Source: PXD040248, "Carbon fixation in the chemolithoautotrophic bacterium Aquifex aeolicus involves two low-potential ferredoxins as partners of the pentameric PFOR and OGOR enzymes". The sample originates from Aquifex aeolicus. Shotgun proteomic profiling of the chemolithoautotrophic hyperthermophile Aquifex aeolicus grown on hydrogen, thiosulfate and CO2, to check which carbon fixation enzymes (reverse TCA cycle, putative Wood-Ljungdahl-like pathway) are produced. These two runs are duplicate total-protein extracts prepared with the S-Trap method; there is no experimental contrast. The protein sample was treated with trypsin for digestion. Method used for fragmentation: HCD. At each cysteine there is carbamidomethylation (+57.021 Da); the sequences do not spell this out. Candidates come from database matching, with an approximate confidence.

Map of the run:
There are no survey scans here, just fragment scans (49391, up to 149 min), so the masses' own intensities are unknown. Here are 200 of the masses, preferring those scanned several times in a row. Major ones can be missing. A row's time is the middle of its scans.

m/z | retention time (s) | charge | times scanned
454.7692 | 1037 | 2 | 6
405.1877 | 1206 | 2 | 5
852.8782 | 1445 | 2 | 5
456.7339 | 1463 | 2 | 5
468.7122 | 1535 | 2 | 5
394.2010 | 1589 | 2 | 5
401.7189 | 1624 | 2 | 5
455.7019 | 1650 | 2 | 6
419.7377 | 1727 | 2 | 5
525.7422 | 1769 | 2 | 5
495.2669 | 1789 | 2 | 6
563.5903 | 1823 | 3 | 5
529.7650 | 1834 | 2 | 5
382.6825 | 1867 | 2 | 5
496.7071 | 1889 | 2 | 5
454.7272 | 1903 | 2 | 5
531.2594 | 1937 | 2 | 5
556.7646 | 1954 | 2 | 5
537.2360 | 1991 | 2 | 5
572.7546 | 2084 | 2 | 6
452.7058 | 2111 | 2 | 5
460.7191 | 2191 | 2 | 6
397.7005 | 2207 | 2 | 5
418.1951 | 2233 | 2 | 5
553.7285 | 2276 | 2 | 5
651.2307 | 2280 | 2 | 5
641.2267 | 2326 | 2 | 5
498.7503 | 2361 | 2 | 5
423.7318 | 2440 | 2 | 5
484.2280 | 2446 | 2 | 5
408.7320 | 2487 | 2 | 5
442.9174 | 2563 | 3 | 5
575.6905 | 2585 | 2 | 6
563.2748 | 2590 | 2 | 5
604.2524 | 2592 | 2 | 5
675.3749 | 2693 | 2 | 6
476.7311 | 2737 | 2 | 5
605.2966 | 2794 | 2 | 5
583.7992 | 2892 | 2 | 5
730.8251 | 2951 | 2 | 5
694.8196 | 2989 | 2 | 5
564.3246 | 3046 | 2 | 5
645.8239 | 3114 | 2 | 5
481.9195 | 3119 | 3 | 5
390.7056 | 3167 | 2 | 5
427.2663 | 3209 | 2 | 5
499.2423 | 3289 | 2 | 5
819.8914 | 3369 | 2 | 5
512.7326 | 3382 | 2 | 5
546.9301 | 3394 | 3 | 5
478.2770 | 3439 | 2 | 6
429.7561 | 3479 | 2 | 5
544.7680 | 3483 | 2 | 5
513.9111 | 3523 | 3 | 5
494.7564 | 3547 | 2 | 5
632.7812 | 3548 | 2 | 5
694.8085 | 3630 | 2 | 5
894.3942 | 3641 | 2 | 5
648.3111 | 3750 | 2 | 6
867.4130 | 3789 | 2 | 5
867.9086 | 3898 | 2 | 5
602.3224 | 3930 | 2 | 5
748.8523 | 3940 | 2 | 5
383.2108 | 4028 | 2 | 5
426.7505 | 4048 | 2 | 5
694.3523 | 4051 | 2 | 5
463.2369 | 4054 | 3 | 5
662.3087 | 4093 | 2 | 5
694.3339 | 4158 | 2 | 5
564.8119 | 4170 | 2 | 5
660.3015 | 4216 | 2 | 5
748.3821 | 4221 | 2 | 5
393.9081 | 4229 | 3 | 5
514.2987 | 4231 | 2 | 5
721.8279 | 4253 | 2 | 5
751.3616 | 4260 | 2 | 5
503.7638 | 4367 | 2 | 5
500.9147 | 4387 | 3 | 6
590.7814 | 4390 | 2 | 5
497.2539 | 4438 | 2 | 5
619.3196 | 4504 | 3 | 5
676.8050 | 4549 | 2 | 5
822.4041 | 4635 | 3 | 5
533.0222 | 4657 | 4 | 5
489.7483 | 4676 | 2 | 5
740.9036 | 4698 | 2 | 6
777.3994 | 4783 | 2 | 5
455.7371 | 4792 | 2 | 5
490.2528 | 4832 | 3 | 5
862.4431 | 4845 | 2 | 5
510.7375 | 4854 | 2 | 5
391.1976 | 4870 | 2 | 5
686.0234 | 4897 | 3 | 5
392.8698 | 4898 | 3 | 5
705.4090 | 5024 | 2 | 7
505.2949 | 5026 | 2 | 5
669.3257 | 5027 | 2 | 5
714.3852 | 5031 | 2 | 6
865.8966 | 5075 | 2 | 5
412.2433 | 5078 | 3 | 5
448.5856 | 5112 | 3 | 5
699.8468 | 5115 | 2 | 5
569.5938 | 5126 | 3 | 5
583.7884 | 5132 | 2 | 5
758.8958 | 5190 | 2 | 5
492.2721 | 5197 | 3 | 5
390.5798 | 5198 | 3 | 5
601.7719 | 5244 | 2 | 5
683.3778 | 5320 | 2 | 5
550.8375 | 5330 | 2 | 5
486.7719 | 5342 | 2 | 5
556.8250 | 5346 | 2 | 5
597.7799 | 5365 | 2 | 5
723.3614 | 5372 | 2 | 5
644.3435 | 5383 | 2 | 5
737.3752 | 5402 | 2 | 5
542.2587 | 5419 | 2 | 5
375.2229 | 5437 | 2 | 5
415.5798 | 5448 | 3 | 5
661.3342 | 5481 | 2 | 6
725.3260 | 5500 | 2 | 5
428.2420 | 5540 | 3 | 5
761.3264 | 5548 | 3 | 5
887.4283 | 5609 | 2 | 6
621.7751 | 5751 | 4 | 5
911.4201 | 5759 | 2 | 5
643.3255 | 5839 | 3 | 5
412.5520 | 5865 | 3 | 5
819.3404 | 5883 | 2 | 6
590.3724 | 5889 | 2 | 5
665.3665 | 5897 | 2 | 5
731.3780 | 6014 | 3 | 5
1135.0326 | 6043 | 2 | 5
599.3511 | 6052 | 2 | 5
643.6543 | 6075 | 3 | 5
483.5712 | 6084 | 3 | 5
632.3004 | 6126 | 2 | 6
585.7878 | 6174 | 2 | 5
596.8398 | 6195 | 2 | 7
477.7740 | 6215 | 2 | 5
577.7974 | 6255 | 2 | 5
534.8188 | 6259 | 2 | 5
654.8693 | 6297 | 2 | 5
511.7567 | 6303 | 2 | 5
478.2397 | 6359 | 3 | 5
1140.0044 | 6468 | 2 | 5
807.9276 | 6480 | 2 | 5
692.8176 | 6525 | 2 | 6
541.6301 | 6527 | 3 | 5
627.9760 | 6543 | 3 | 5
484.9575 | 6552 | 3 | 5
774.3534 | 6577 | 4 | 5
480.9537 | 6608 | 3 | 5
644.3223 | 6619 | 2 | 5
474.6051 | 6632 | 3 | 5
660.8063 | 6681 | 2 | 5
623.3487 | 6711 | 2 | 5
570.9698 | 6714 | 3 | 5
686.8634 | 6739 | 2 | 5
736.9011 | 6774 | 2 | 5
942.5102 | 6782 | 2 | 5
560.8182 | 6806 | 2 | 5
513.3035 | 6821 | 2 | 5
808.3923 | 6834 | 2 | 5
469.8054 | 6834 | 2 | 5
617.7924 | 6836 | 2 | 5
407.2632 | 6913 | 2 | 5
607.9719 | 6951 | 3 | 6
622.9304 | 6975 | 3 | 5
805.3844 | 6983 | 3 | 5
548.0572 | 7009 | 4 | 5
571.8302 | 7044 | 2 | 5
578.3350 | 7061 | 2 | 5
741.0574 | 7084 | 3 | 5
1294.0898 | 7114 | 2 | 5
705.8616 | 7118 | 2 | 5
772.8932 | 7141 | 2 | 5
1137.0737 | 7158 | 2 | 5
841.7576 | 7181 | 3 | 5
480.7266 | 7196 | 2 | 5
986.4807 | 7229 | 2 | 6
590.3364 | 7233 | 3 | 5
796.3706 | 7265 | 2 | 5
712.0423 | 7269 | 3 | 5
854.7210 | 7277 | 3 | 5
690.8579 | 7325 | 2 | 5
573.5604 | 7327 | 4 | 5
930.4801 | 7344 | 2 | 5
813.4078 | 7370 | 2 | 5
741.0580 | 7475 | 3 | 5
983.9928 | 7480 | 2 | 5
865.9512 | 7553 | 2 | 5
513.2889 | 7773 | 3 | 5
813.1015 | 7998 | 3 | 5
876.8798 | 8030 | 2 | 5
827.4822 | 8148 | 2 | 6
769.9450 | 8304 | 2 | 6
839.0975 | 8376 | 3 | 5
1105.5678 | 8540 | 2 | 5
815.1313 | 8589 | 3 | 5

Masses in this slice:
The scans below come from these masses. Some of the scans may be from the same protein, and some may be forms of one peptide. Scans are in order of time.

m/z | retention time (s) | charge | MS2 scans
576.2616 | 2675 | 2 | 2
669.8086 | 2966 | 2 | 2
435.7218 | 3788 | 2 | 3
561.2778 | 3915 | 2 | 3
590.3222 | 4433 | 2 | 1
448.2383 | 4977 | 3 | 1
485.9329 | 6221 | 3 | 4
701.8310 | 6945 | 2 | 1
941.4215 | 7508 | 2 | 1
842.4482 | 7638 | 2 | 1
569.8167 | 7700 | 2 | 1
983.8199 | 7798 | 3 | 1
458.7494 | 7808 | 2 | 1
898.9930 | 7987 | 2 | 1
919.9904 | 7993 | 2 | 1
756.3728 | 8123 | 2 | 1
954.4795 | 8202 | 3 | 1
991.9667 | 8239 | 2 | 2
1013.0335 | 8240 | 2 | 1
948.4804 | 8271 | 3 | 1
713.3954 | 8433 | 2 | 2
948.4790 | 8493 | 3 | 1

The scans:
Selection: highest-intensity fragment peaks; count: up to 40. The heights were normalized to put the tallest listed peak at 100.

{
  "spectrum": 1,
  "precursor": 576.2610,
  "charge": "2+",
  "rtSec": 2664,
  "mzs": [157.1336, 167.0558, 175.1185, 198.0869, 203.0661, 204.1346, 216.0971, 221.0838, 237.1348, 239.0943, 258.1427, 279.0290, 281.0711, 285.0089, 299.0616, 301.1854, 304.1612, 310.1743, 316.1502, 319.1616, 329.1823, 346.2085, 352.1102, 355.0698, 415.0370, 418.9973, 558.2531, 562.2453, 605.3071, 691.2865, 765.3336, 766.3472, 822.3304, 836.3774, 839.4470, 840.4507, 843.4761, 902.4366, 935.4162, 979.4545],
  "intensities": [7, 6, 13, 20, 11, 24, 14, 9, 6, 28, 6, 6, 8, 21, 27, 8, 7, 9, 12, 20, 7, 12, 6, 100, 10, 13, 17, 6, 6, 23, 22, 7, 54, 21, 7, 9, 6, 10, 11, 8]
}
Ranking: {"SDLACCVAQK": "highly likely, 90%"}
Protein: tRNA dimethylallyltransferase (miaA, O67162)
Fragment assignments:
y3	346.2085
y5	605.3071
y6	765.3336
y7	836.3774
b2	203.0661
b3	316.1502
y2-17	258.1427
y3-17	329.1823

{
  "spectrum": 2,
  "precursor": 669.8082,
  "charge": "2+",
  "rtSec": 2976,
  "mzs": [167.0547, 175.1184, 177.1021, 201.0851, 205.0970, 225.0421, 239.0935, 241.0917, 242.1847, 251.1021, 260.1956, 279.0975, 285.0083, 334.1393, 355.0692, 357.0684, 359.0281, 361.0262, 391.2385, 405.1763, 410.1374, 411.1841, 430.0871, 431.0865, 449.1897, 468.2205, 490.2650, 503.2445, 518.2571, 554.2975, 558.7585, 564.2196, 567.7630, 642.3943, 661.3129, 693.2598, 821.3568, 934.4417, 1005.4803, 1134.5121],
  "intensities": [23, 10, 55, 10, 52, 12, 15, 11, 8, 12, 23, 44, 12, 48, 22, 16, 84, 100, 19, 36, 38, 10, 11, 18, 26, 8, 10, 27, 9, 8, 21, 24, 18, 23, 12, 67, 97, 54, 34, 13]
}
Ranking: {"GFEALKEDCNR": "almost certain, 99%"}
Protein: Thiamine-binding protein domain-containing protein (aq_2067, O67847)
Fragment assignments:
y1	175.1184
y3	449.1897
y4	564.2196
y5	693.2598
y6	821.3568
y6^2	411.1841
y7	934.4417
y8	1005.4803
y8^2	503.2445
y9	1134.5121
y9^2	567.7630
b2	205.0970
b3	334.1393
b4	405.1763
b5	518.2571
y9-18^2	558.7585
a2	177.1021
a5	490.2650
int(EA)	201.0851
int(LK)	242.1847

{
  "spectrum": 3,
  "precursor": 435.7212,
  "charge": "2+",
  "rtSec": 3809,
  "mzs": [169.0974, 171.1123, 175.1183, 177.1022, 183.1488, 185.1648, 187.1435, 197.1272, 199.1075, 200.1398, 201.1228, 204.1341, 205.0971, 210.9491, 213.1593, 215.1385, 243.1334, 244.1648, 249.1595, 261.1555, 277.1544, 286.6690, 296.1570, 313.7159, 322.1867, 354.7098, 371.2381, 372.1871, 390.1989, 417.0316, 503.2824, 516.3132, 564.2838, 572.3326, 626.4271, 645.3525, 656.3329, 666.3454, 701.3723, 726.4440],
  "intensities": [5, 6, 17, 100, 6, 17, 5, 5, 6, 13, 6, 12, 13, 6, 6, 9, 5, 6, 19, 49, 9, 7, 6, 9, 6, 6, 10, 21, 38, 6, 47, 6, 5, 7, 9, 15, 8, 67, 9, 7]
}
Ranking: {"GFYLEGGK": "almost certain, 99%"}
Protein: Cytochrome oxidase d subunit I (cydA, O67370)
Fragment assignments:
y2	204.1341
y3	261.1555
y4	390.1989
y5	503.2824
y6	666.3454
b2	205.0971
y4-18	372.1871
a2	177.1022
int(LE-28)	215.1385
int(LE)	243.1334
int(YL-28)	249.1595
int(YL)	277.1544

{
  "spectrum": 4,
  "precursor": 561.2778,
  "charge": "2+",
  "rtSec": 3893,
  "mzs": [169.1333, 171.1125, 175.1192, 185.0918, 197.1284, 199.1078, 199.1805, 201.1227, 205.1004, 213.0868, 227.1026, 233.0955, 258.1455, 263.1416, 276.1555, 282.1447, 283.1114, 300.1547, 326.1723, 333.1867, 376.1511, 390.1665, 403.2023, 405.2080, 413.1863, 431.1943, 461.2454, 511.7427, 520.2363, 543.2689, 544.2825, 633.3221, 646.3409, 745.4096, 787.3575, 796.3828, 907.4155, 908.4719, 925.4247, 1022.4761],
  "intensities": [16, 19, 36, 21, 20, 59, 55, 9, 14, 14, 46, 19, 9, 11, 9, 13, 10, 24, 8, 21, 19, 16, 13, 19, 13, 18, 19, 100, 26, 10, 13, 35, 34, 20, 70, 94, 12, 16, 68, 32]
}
Ranking: {"VPEYLDTER": "almost certain, 99%"}
Protein: Uncharacterized protein aq_1534 (aq_1534, O67492)
Fragment assignments:
y1	175.1192
y3	405.2080
y4	520.2363
y5	633.3221
y6	796.3828
y7	925.4247
y8	1022.4761
y8^2	511.7427
b2	197.1284
b3	326.1723
y7-18	907.4155
a2	169.1333
int(PE-28)	199.1078
int(PE)	227.1026
int(PEY)	390.1665

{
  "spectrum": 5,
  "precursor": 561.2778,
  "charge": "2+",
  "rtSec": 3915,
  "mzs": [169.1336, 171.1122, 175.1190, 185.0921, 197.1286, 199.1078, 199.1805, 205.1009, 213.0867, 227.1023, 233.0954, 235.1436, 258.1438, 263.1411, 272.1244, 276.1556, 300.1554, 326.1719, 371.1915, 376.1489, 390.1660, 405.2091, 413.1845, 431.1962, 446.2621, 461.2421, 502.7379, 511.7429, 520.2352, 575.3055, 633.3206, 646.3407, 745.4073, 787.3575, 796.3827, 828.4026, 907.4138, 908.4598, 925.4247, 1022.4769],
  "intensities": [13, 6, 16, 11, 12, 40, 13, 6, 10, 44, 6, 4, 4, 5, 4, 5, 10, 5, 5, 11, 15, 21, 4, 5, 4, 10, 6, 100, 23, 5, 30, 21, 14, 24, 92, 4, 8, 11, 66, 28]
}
The same precursor as scan 4 and at about the same time. The peaks in common include scan 4's y1, y3, y4, y5, y6, y7, y8 and y8^2.
Ranking: {"VPEYLDTER": "almost certain, 99%"}
Protein: Uncharacterized protein aq_1534 (aq_1534, O67492)
Fragment assignments:
y1	175.1190
y3	405.2091
y4	520.2352
y5	633.3206
y6	796.3827
y7	925.4247
y8	1022.4769
y8^2	511.7429
b2	197.1286
b3	326.1719
y7-18	907.4138
y8-18^2	502.7379
a2	169.1336
int(PE-28)	199.1078
int(PE)	227.1023
int(PEY)	390.1660

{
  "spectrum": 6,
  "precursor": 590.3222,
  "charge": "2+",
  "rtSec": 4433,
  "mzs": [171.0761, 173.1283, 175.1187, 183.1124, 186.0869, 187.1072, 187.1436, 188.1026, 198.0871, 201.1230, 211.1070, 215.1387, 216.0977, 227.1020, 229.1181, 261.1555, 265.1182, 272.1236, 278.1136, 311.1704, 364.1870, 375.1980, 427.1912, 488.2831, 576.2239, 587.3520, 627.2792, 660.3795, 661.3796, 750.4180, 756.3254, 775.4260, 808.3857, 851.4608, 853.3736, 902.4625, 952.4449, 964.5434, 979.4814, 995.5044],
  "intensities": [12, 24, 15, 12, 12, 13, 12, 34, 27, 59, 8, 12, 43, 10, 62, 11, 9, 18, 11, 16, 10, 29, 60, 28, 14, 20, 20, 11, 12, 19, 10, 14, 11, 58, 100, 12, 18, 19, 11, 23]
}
Ranking: {"NTITYVINNK": "almost certain, 99%"}
Protein: Radical SAM core domain-containing protein (aq_2060, O67843)
Fragment assignments:
y2	261.1555
y3	375.1980
y4	488.2831
y5	587.3520
y6	750.4180
y7	851.4608
y8	964.5434
b2	216.0977
b2-18	198.0871
b3-18	311.1704
b8-17	902.4625
a2	188.1026
int(TYV)	364.1870
Likely also present: EVVPEGYEMK/2 at m/z 590.78, with b2 229.1181, y5 627.2792, y6 756.3254, y7 853.3736, y8 952.4449

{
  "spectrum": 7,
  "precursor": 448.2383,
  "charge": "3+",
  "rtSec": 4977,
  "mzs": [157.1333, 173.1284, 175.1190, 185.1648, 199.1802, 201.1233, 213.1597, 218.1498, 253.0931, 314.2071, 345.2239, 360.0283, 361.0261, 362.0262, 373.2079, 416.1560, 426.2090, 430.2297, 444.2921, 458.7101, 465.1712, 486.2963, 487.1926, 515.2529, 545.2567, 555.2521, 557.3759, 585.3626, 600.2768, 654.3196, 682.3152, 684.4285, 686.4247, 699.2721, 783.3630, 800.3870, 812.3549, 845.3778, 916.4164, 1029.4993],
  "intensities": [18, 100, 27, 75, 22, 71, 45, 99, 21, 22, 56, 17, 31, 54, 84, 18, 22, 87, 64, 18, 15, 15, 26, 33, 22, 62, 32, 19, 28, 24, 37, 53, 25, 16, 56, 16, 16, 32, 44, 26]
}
Ranking: {"LSILAYHDPDAK": "almost certain, 99%"}
Protein: Cytochrome oxidase d subunit I (cydA, O67370)
Fragment assignments:
y2	218.1498
y4	430.2297
y5	545.2567
y6	682.3152
y7	845.3778
y8	916.4164
y8^2	458.7101
y9	1029.4993
y9^2	515.2529
b2	201.1233
b3	314.2071
a2	173.1284
int(YHD)	416.1560
int(HDPD)	465.1712
int(AYHD)	487.1926

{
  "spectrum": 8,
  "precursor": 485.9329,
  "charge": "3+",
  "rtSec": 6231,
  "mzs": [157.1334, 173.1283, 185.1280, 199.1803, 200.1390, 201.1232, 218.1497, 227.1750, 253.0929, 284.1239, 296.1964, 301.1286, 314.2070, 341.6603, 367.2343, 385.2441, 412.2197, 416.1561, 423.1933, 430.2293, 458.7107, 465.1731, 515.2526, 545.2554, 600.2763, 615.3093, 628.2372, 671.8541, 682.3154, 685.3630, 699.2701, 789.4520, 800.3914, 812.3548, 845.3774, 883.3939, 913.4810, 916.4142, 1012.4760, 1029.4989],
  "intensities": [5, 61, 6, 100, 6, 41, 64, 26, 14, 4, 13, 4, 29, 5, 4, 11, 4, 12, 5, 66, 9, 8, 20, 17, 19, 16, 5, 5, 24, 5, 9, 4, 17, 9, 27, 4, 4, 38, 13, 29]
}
Relative to scan 7, the neutral mass is about 113.08 Da heavier. The peaks in common include scan 7's y4, y5, y6, y7, y8, y8^2, y9 and y9^2. Shifted by that mass: that scan's b2 to 314.2070 (b3 here).
Ranking: {"LLSILAYHDPDAK": "almost certain, 99%"}
Protein: Cytochrome oxidase d subunit I (cydA, O67370)
Fragment assignments:
y2	218.1497
y4	430.2293
y5	545.2554
y6	682.3154
y6^2	341.6603
y7	845.3774
y7^2	423.1933
y8	916.4142
y8^2	458.7107
y9	1029.4989
y9^2	515.2526
y11^2	615.3093
y12^2	671.8541
b2	227.1750
b3	314.2070
y2-18	200.1390
y2-17	201.1232
y4-18	412.2197
y9-17	1012.4760
b3-18	296.1964
a2	199.1803
int(LA-28)	157.1334
int(LA)	185.1280
int(HD)	253.0929
int(PDA)	284.1239
int(YH)	301.1286
int(SILA)	385.2441
int(YHD)	416.1561
int(HDPD)	465.1731

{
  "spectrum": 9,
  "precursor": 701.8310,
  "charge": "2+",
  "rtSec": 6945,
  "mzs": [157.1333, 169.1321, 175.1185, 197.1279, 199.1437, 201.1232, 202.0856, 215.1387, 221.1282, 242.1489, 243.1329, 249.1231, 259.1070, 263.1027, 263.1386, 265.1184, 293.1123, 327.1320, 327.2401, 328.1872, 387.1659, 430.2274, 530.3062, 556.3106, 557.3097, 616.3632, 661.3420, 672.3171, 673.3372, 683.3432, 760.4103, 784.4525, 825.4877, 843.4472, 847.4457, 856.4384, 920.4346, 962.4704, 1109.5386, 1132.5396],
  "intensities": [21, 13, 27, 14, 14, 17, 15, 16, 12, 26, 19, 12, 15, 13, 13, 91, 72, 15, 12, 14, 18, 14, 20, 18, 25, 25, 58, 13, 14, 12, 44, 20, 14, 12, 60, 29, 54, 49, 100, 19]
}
Ranking: no peptide assigned

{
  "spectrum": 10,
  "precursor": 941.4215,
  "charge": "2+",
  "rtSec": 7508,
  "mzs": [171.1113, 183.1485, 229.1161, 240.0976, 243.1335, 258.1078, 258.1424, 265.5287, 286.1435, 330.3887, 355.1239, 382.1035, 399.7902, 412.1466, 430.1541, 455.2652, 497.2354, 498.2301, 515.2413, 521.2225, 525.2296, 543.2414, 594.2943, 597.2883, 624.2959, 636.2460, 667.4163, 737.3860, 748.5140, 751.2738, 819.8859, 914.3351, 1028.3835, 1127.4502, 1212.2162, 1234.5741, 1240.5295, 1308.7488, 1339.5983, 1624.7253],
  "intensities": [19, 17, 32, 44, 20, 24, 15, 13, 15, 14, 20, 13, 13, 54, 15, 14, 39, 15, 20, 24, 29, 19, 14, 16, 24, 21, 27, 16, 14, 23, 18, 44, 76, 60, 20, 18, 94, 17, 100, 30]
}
Ranking: no confident match

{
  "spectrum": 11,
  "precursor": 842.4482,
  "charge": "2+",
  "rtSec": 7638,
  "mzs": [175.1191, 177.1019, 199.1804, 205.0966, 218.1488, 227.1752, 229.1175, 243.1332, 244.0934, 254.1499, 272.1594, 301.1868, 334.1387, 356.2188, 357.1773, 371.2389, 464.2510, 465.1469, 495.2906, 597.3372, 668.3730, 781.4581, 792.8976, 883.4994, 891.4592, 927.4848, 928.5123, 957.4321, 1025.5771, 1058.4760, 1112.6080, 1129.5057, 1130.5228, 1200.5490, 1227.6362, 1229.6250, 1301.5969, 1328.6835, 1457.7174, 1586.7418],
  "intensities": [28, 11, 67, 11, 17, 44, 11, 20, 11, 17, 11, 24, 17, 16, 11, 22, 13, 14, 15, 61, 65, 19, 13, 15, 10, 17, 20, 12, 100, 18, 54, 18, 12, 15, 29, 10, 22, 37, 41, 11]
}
Ranking: {"LLETDSPFLAPEPVR": "almost certain, 99%"}
Protein: Radical SAM core domain-containing protein (aq_2060, O67843)
Fragment assignments:
y1	175.1191
y3	371.2389
y5	597.3372
y6	668.3730
y7	781.4581
y9	1025.5771
y10	1112.6080
y11	1227.6362
y12	1328.6835
y13	1457.7174
b2	227.1752
b3	356.2188
a2	199.1804
int(LE)	243.1332

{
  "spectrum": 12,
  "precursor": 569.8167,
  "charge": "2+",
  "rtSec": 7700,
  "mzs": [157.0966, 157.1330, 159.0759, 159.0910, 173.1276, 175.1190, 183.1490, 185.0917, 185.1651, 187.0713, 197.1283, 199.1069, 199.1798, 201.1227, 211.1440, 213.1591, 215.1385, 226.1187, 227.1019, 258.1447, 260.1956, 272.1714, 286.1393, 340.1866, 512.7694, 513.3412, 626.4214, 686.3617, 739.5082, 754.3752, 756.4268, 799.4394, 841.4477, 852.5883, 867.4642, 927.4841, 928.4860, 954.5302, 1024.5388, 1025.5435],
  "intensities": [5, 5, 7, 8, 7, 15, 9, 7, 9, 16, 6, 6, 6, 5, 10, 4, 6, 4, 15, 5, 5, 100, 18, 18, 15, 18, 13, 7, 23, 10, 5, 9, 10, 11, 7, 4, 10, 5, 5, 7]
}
Ranking: {"LPELWLDPR": "almost certain, 99%"}
Protein: Cytochrome oxidase d subunit I (cydA, O67370)
Fragment assignments:
y1	175.1190
y2	272.1714
y5	686.3617
y6	799.4394
y7	928.4860
y8	1025.5435
b2	211.1440
b3	340.1866
b7	867.4642
a2	183.1490
int(PE-28)	199.1069
int(PE)	227.1019
int(PELWLD)	754.3752
imm(W)	159.0910

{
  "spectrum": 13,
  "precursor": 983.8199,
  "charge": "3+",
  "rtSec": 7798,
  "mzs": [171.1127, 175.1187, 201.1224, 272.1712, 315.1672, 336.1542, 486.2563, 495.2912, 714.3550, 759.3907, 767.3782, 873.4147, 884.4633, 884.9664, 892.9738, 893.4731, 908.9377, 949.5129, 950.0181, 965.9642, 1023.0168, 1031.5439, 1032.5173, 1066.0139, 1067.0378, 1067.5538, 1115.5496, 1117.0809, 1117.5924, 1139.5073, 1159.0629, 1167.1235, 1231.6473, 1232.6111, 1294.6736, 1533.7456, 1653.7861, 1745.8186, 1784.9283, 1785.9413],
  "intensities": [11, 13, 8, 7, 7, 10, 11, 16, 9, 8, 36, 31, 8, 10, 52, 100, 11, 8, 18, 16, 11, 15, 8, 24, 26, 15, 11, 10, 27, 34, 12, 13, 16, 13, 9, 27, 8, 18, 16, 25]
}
Ranking: {"GIVDTFSVSLNAPDPETYNAVCRPAQK": "highly likely, 90%"}
Protein: Radical SAM core domain-containing protein (aq_2060, O67843)
Fragment assignments:
y6	759.3907
y13	1533.7456
y13^2	767.3782
y15	1745.8186
y15^2	873.4147
y16^2	908.9377
y17^2	965.9642
y19^2	1066.0139
y20^2	1115.5496
y21^2	1159.0629
y22^2	1232.6111
b2	171.1127
b5	486.2563
int(SLN)	315.1672
int(TFS)	336.1542

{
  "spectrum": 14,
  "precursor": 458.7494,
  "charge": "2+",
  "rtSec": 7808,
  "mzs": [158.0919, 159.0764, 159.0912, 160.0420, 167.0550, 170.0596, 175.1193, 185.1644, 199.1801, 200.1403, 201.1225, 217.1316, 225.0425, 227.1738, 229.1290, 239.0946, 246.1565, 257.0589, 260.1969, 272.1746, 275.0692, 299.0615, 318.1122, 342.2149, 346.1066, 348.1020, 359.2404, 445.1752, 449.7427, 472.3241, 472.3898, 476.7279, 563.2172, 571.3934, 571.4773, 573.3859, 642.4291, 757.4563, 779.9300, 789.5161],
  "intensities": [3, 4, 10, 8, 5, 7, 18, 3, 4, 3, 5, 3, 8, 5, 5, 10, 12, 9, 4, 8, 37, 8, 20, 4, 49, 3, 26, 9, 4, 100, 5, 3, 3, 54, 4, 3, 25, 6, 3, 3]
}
Ranking: {"(+27.99)-MDAVLLAR": "highly likely, 90%"}
Protein: Cytochrome oxidase d subunit I (cydA, O67370)
Fragment assignments:
y1	175.1193
y2	246.1565
y3	359.2404
y4	472.3241
y5	571.3934
y6	642.4291
y7	757.4563
b1	160.0420
b2	275.0692
b3	346.1066
b4	445.1752
y1-17	158.0919
y2-17	229.1290
y3-17	342.2149
b2-18	257.0589
a3	318.1122
p-18^2	449.7427
int(LL-28)	199.1801
int(LL)	227.1738

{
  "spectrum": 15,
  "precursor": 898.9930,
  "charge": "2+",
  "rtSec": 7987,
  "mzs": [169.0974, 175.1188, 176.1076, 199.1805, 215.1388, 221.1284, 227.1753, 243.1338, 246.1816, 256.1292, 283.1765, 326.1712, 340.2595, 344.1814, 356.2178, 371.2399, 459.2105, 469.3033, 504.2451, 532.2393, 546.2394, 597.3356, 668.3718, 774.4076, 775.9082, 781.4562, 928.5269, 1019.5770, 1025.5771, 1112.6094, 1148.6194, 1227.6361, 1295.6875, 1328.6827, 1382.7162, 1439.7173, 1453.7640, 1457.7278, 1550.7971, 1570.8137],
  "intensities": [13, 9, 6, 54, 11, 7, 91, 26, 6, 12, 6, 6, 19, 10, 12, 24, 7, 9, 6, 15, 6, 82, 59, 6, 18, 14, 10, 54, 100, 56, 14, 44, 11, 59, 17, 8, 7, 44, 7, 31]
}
Against scan 11, the neutral mass is about 113.09 Da heavier. The peaks in common include that scan's y5, y6, y7, y9, y10, y11, y12 and y13. Moved by the same mass: scan 11's b3 to 469.3033 (b4 here).
Ranking: {"ILLETDSPFLAPEPVR": "almost certain, 99%"}
Protein: Radical SAM core domain-containing protein (aq_2060, O67843)
Fragment assignments:
y1	175.1188
y3	371.2399
y5	597.3356
y6	668.3718
y7	781.4562
y8	928.5269
y9	1025.5771
y10	1112.6094
y11	1227.6361
y12	1328.6827
y13	1457.7278
y14	1570.8137
b2	227.1753
b3	340.2595
b4	469.3033
y13-18	1439.7173
a2	199.1805
int(AP)	169.0974
int(LE-28)	215.1388
int(LE)	243.1338
int(EPV)	326.1712
int(LET)	344.1814
int(LLE)	356.2178
int(LETD)	459.2105
Likely also present: FTPASFEPSIDYVVVK/2 at m/z 899.97, with y2 246.1816, b5 504.2451, y9 1019.5770, y10 1148.6194, y11 1295.6875, y12 1382.7162, y13 1453.7640

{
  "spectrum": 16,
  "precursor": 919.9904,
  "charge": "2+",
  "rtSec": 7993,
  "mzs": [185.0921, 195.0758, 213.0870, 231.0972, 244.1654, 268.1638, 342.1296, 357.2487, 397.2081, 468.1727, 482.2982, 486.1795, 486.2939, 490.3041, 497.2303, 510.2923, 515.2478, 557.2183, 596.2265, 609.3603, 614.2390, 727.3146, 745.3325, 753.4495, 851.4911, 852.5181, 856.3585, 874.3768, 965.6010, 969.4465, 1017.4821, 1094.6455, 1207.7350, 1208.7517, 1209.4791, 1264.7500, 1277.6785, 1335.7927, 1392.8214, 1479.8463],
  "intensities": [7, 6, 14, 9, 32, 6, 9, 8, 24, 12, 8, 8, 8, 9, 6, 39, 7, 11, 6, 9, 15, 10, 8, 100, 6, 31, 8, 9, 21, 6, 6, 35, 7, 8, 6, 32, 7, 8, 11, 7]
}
Ranking: {"ETESGAGLEIVPGIEIPK": "almost certain, 99%"}
Protein: Cytochrome oxidase d subunit I (cydA, O67370)
Fragment assignments:
y2	244.1654
y3	357.2487
y4	486.2939
y7	753.4495
y8	852.5181
y9	965.6010
y10	1094.6455
y11	1207.7350
y12	1264.7500
y13	1335.7927
y14	1392.8214
y15	1479.8463
b2	231.0972
b8	745.3325
b9	874.3768
b2-18	213.0870
b3-18	342.1296
b5-18	486.1795
b6-18	557.2183
b7-18	614.2390
b10-18	969.4465
int(PGI)	268.1638
int(PGIE)	397.2081
int(PGIEI)	510.2923

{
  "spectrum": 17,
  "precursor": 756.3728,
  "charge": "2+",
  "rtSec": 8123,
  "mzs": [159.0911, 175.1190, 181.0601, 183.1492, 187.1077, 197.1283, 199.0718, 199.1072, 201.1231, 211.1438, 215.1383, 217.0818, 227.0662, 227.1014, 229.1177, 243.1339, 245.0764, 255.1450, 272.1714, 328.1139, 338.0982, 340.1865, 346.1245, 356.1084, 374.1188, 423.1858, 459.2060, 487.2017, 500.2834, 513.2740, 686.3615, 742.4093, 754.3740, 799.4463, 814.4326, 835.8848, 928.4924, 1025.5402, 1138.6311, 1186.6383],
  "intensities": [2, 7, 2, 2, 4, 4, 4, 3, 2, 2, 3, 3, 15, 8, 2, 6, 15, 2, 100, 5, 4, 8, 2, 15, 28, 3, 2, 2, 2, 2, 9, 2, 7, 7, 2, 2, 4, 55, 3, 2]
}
Relative to scan 12, this peptide measures about 373.11 Da heavier. Shared peaks include that scan's y1, y2, y5, y6, y7 and y8.
Ranking: {"EDELPELWLDPR": "almost certain, 99%"}
Protein: Cytochrome oxidase d subunit I (cydA, O67370)
Fragment assignments:
y1	175.1190
y2	272.1714
y4	500.2834
y5	686.3615
y6	799.4463
y7	928.4924
y8	1025.5402
y8^2	513.2740
y9	1138.6311
b2	245.0764
b3	374.1188
b4	487.2017
y2-17	255.1450
b2-18	227.0662
b3-18	356.1084
a2	217.0818
a3	346.1245
a4	459.2060
int(LP-28)	183.1492
int(PE-28)	199.1072
int(LD-28)	201.1231
int(LP)	211.1438
int(EL-28)	215.1383
int(PE)	227.1014
int(LD)	229.1177
int(EL)	243.1339
int(ELP)	340.1865
int(PELWLD)	754.3740
imm(W)	159.0911

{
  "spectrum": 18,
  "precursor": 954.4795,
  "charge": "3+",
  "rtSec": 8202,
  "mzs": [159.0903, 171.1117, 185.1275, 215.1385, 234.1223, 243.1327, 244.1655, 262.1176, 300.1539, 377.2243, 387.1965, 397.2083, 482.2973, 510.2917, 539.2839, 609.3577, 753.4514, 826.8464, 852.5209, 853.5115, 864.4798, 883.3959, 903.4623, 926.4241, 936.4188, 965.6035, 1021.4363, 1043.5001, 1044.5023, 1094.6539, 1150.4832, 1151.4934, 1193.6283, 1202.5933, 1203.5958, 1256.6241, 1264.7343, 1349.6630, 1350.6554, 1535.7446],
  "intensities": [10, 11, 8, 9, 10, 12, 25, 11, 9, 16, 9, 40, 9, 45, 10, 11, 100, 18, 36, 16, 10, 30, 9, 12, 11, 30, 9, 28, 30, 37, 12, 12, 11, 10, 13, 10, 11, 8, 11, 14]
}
Ranking: {"LAMM(+15.99)EDKWETESGAGLEIVPGIEIPK at M+2": "about even, 55%", "LAM(+15.99)MEDKWETESGAGLEIVPGIEIPK at M+2": "less likely, 35%"}
Protein: Cytochrome oxidase d subunit I (cydA, O67370)
Fragment assignments (top candidate):
y2	244.1655
y7	753.4514
y7^2	377.2243
y8	852.5209
y9	965.6035
y10	1094.6539
y12	1264.7343
b2	185.1275
b8	1021.4363
b9	1150.4832
b15^2	826.8464
b16^2	883.3959
int(GL)	171.1117
int(LE-28)	215.1385
int(LE)	243.1327
int(GLE)	300.1539
int(PGIE)	397.2083
int(PGIEI)	510.2917
imm(W)	159.0903
b9 isotope	1151.4934

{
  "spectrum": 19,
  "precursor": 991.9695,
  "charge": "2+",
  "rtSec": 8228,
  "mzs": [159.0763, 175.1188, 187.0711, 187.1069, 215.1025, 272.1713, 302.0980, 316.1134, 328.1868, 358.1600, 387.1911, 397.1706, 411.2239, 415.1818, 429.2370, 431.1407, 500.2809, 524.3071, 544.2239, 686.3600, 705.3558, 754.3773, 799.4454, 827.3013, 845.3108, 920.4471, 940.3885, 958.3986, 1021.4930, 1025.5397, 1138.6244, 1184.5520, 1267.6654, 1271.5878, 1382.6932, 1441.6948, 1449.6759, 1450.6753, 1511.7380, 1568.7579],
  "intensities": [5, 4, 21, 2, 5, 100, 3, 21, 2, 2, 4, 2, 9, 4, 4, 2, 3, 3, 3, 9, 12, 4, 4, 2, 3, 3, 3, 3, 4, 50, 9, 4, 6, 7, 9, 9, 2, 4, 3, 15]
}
Against scan 17, the neutral mass is about 471.19 Da heavier. The peaks in common include that scan's y1, y2, y4, y5, y6, y8 and y9. Moved by the same mass: that scan's b3 to 845.3108 (b8 here), b4 to 958.3986 (b9 here).
Ranking: {"GEEVGEDELPELWLDPR": "almost certain, 99%"}
Protein: Cytochrome oxidase d subunit I (cydA, O67370)
Fragment assignments:
y1	175.1188
y2	272.1713
y4	500.2809
y5	686.3600
y6	799.4454
y8	1025.5397
y9	1138.6244
y10	1267.6654
y11	1382.6932
y12	1511.7380
y13	1568.7579
b2	187.0711
b3	316.1134
b4	415.1818
b8	845.3108
b9	958.3986
b4-18	397.1706
b8-18	827.3013
b9-18	940.3885
a2	159.0763
int(GED)	302.0980
int(EEV)	358.1600
int(GEDE)	431.1407
int(PELWLD)	754.3773
Likely also present: DVLTIGLSYTSQPFGEGAK/2 at m/z 992.01, with b2 215.1025, b3 328.1868, b4 429.2370, y7 705.3558, y9 920.4471, y10 1021.4930, y11 1184.5520, y12 1271.5878, y14 1441.6948

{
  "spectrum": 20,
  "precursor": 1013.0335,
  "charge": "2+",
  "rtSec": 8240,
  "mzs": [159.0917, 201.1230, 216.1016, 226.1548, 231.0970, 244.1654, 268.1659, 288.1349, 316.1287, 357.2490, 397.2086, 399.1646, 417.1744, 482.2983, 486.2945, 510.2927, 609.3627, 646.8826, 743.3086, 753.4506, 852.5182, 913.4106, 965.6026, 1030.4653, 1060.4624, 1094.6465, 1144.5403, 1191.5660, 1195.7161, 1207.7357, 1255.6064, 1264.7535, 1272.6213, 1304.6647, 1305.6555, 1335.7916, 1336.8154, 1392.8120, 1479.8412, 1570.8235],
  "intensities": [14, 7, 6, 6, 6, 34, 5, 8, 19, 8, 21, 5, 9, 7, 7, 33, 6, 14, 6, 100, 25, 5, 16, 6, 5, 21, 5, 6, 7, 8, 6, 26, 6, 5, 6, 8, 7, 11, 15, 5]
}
Compared with scan 16, the neutral mass is about 186.09 Da heavier. Recurring here: that scan's y8, y9, y10, y11, y12, y13, y14 and y15. Moved by the same mass: scan 16's b2 to 417.1744 (b3 here), b9 to 1060.4624 (b10 here).
Ranking: {"WETESGAGLEIVPGIEIPK": "almost certain, 99%"}
Protein: Cytochrome oxidase d subunit I (cydA, O67370)
Fragment assignments:
y2	244.1654
y3	357.2490
y4	486.2945
y7	753.4506
y8	852.5182
y9	965.6026
y10	1094.6465
y11	1207.7357
y12	1264.7535
y13	1335.7916
y14	1392.8120
y15	1479.8412
b2	316.1287
b3	417.1744
b10	1060.4624
b12	1272.6213
y2-18	226.1548
b3-18	399.1646
b7-18	743.3086
b9-18	913.4106
a2	288.1349
int(ET)	231.0970
int(PGI)	268.1659
int(PGIE)	397.2086
int(PGIEI)	510.2927
imm(W)	159.0917

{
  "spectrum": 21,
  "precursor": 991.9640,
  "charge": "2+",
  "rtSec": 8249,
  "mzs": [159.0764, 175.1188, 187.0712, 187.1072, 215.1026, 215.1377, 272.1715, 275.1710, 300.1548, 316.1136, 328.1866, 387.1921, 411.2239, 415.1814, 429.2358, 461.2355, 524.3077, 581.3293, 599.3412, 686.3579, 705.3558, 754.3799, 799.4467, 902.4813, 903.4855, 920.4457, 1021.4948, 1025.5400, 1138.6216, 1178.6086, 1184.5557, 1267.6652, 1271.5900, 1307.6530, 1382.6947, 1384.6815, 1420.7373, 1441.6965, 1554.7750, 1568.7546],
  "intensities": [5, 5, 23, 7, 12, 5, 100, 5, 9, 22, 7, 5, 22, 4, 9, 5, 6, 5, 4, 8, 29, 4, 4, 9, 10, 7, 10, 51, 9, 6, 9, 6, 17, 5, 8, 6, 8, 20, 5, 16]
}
The same precursor as scan 19 and at about the same time. Recurring here: that scan's y2, y5, y6, y8, y9, y10, y11 and y13.
Ranking: {"GEEVGEDELPELWLDPR": "highly likely, 90%"}
Protein: Cytochrome oxidase d subunit I (cydA, O67370)
Fragment assignments:
y1	175.1188
y2	272.1715
y5	686.3579
y6	799.4467
y8	1025.5400
y9	1138.6216
y10	1267.6652
y11	1382.6947
y13	1568.7546
b2	187.0712
b3	316.1136
b4	415.1814
a2	159.0764
int(PELWLD)	754.3799

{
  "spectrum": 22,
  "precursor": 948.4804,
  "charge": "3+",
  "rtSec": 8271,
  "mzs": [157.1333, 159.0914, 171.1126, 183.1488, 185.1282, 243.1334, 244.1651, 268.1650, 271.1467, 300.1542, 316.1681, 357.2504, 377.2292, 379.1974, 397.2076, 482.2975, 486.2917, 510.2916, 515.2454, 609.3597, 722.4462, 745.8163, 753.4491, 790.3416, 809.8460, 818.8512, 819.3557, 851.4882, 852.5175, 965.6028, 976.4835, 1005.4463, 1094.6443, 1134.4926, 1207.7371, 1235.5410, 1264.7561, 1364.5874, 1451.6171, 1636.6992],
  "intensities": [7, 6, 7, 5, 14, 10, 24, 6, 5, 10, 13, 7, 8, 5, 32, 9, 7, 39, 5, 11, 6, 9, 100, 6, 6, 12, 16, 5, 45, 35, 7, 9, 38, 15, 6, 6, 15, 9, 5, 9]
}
Compared with scan 20, this peptide measures about 818.37 Da heavier. The peaks in common include scan 20's y3, y4, y7, y8, y9, y10, y11 and y12. Moved by the same mass: scan 20's b2 to 1134.4926 (b9 here), b3 to 1235.5410 (b10 here).
Ranking: {"LAMMEDKWETESGAGLEIVPGIEIPK": "almost certain, 99%"}
Protein: Cytochrome oxidase d subunit I (cydA, O67370)
Fragment assignments:
y2	244.1651
y3	357.2504
y4	486.2917
y7	753.4491
y7^2	377.2292
y8	852.5175
y9	965.6028
y10	1094.6443
y11	1207.7371
y12	1264.7561
b2	185.1282
b3	316.1681
b8	1005.4463
b9	1134.4926
b10	1235.5410
b11	1364.5874
b12	1451.6171
b14^2	790.3416
b15	1636.6992
b15^2	818.8512
b13-18^2	745.8163
b15-18^2	809.8460
a2	157.1333
int(GL)	171.1126
int(LE)	243.1334
int(PGI)	268.1650
int(GLE)	300.1542
int(PGIE)	397.2076
int(PGIEI)	510.2916
imm(W)	159.0914
b15^2 isotope	819.3557

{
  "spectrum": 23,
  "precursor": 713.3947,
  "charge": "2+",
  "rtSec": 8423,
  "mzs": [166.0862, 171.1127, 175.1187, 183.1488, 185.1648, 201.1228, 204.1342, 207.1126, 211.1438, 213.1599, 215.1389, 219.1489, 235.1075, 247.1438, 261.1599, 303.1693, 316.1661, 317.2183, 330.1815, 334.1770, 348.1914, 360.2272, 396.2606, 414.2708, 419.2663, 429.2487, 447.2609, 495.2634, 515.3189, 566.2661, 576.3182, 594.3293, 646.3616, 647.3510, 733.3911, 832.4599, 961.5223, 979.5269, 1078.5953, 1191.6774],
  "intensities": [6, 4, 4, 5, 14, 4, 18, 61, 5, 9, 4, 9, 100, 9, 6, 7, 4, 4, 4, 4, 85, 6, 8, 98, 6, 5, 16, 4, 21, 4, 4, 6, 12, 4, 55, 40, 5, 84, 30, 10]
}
Ranking: {"SFLVFVSMTPLGK": "almost certain, 99%"}
Protein: Thiamine-binding protein domain-containing protein (aq_2067, O67847)
Fragment assignments:
y2	204.1342
y3	317.2183
y4	414.2708
y5	515.3189
y6	646.3616
y7	733.3911
y8	832.4599
y9	979.5269
y10	1078.5953
y11	1191.6774
b2	235.1075
b3	348.1914
b4	447.2609
b5	594.3293
y4-18	396.2606
y9-18	961.5223
b3-18	330.1815
b4-18	429.2487
b5-18	576.3182
a2	207.1126
a4	419.2663
int(LG)	171.1127
int(PL-28)	183.1488
int(LV-28)	185.1648
int(PL)	211.1438
int(LV)	213.1599
int(VF-28)	219.1489
int(VF)	247.1438
int(FL)	261.1599
int(FVS-18)	316.1661
int(FVS)	334.1770
int(FLV)	360.2272

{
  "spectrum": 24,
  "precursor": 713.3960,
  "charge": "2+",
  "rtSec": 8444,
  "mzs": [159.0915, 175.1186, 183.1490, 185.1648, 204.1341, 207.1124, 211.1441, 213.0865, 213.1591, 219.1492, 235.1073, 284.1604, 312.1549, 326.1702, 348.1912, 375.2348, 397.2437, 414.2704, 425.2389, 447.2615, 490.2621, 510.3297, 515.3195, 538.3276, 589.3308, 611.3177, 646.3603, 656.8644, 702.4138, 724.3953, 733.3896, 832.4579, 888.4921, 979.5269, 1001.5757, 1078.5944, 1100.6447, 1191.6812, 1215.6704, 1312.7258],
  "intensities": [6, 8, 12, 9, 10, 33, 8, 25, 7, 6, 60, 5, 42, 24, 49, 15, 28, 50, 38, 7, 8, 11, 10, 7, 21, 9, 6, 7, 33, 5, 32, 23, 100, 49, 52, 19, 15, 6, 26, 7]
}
The same precursor as scan 23 and at about the same time. Recurring here: scan 23's y4, y5, y6, y7, y8, y9, y10 and y11.
Ranking: {"SFLVFVSMTPLGK": "almost certain, 99%"}
Protein: Thiamine-binding protein domain-containing protein (aq_2067, O67847)
Fragment assignments:
y2	204.1341
y4	414.2704
y5	515.3195
y6	646.3603
y7	733.3896
y8	832.4579
y9	979.5269
y9^2	490.2621
y10	1078.5944
y11	1191.6812
b2	235.1073
b3	348.1912
b4	447.2615
y4-17	397.2437
a2	207.1124
int(PL-28)	183.1490
int(LV-28)	185.1648
int(PL)	211.1441
int(LV)	213.1591

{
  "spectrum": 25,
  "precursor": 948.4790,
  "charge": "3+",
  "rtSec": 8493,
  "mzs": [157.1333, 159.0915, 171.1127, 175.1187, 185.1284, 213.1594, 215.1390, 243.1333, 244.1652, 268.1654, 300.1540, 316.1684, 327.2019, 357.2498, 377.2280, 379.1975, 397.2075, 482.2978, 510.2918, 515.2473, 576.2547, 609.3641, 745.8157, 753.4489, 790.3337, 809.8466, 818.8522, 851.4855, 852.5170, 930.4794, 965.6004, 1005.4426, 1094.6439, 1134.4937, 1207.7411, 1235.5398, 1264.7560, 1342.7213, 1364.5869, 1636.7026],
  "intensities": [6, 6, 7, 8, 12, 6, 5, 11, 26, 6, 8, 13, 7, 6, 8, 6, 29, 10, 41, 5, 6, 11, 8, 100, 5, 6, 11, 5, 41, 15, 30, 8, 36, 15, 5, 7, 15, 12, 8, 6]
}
Same precursor as scan 22, but 4 min later. Shared peaks include scan 22's y2, y3, y7, y7^2, y8, y9, y10 and y12.
Ranking: {"LAMMEDKWETESGAGLEIVPGIEIPK": "almost certain, 99%"}
Protein: Cytochrome oxidase d subunit I (cydA, O67370)
Fragment assignments:
y2	244.1652
y3	357.2498
y7	753.4489
y7^2	377.2280
y8	852.5170
y9	965.6004
y10	1094.6439
y12	1264.7560
b2	185.1284
b3	316.1684
b5	576.2547
b8	1005.4426
b9	1134.4937
b10	1235.5398
b11	1364.5869
b14^2	790.3337
b15	1636.7026
b15^2	818.8522
b13-18^2	745.8157
b15-18^2	809.8466
a2	157.1333
int(GL)	171.1127
int(IV)	213.1594
int(LE-28)	215.1390
int(LE)	243.1333
int(PGI)	268.1654
int(GLE)	300.1540
int(PGIE)	397.2075
int(PGIEI)	510.2918
imm(W)	159.0915

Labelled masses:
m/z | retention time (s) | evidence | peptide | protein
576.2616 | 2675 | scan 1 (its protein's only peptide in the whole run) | SDLACCVAQK | miaA (rests on one peptide)
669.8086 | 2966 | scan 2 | GFEALKEDCNR | Thiamine-binding protein domain-containing protein (O67847)
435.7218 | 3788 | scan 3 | GFYLEGGK | cydA
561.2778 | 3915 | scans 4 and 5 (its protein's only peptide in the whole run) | VPEYLDTER | aq_1534 (rests on one peptide)
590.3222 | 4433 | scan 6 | NTITYVINNK | Radical SAM core domain-containing protein (O67843)
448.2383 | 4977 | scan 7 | LSILAYHDPDAK | cydA
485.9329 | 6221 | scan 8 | LLSILAYHDPDAK | cydA
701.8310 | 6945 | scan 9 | no label | -
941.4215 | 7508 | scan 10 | no label | -
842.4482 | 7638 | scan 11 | LLETDSPFLAPEPVR | Radical SAM core domain-containing protein (O67843)
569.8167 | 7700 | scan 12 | LPELWLDPR | cydA
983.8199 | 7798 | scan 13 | GIVDTFSVSLNAPDPETYNAVCRPAQK | Radical SAM core domain-containing protein (O67843)
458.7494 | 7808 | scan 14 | (+27.99)-MDAVLLAR | cydA
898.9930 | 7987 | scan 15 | ILLETDSPFLAPEPVR | Radical SAM core domain-containing protein (O67843)
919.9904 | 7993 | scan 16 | ETESGAGLEIVPGIEIPK | cydA
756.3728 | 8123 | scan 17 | EDELPELWLDPR | cydA
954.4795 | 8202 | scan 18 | LAMM(+15.99)EDKWETESGAGLEIVPGIEIPK at M+2 (site uncertain) | cydA
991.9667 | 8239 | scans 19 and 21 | GEEVGEDELPELWLDPR | cydA
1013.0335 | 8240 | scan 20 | WETESGAGLEIVPGIEIPK | cydA
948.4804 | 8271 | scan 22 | LAMMEDKWETESGAGLEIVPGIEIPK | cydA
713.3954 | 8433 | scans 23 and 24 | SFLVFVSMTPLGK | Thiamine-binding protein domain-containing protein (O67847)
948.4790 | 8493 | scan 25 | LAMMEDKWETESGAGLEIVPGIEIPK | cydA

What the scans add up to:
- Scans 2, 23 and 24: 2 peptides of Thiamine-binding protein domain-containing protein (aq_2067, O67847). These scans cover residues 47-59 and 105-115 of its 157 residues.
- Scans 3, 7, 8, 12, 14, 16, 17, 18, 19, 20, 21, 22 and 25: 10 peptides of Cytochrome oxidase d subunit I (cydA, O67370). These scans cover residues 1-8, 159-166, 254-292 and 309-325 of its 468 residues.
- Scans 6, 11, 13 and 15: 4 peptides of Radical SAM core domain-containing protein (aq_2060, O67843). These scans cover residues 194-209, 258-267 and 373-399 of its 454 residues.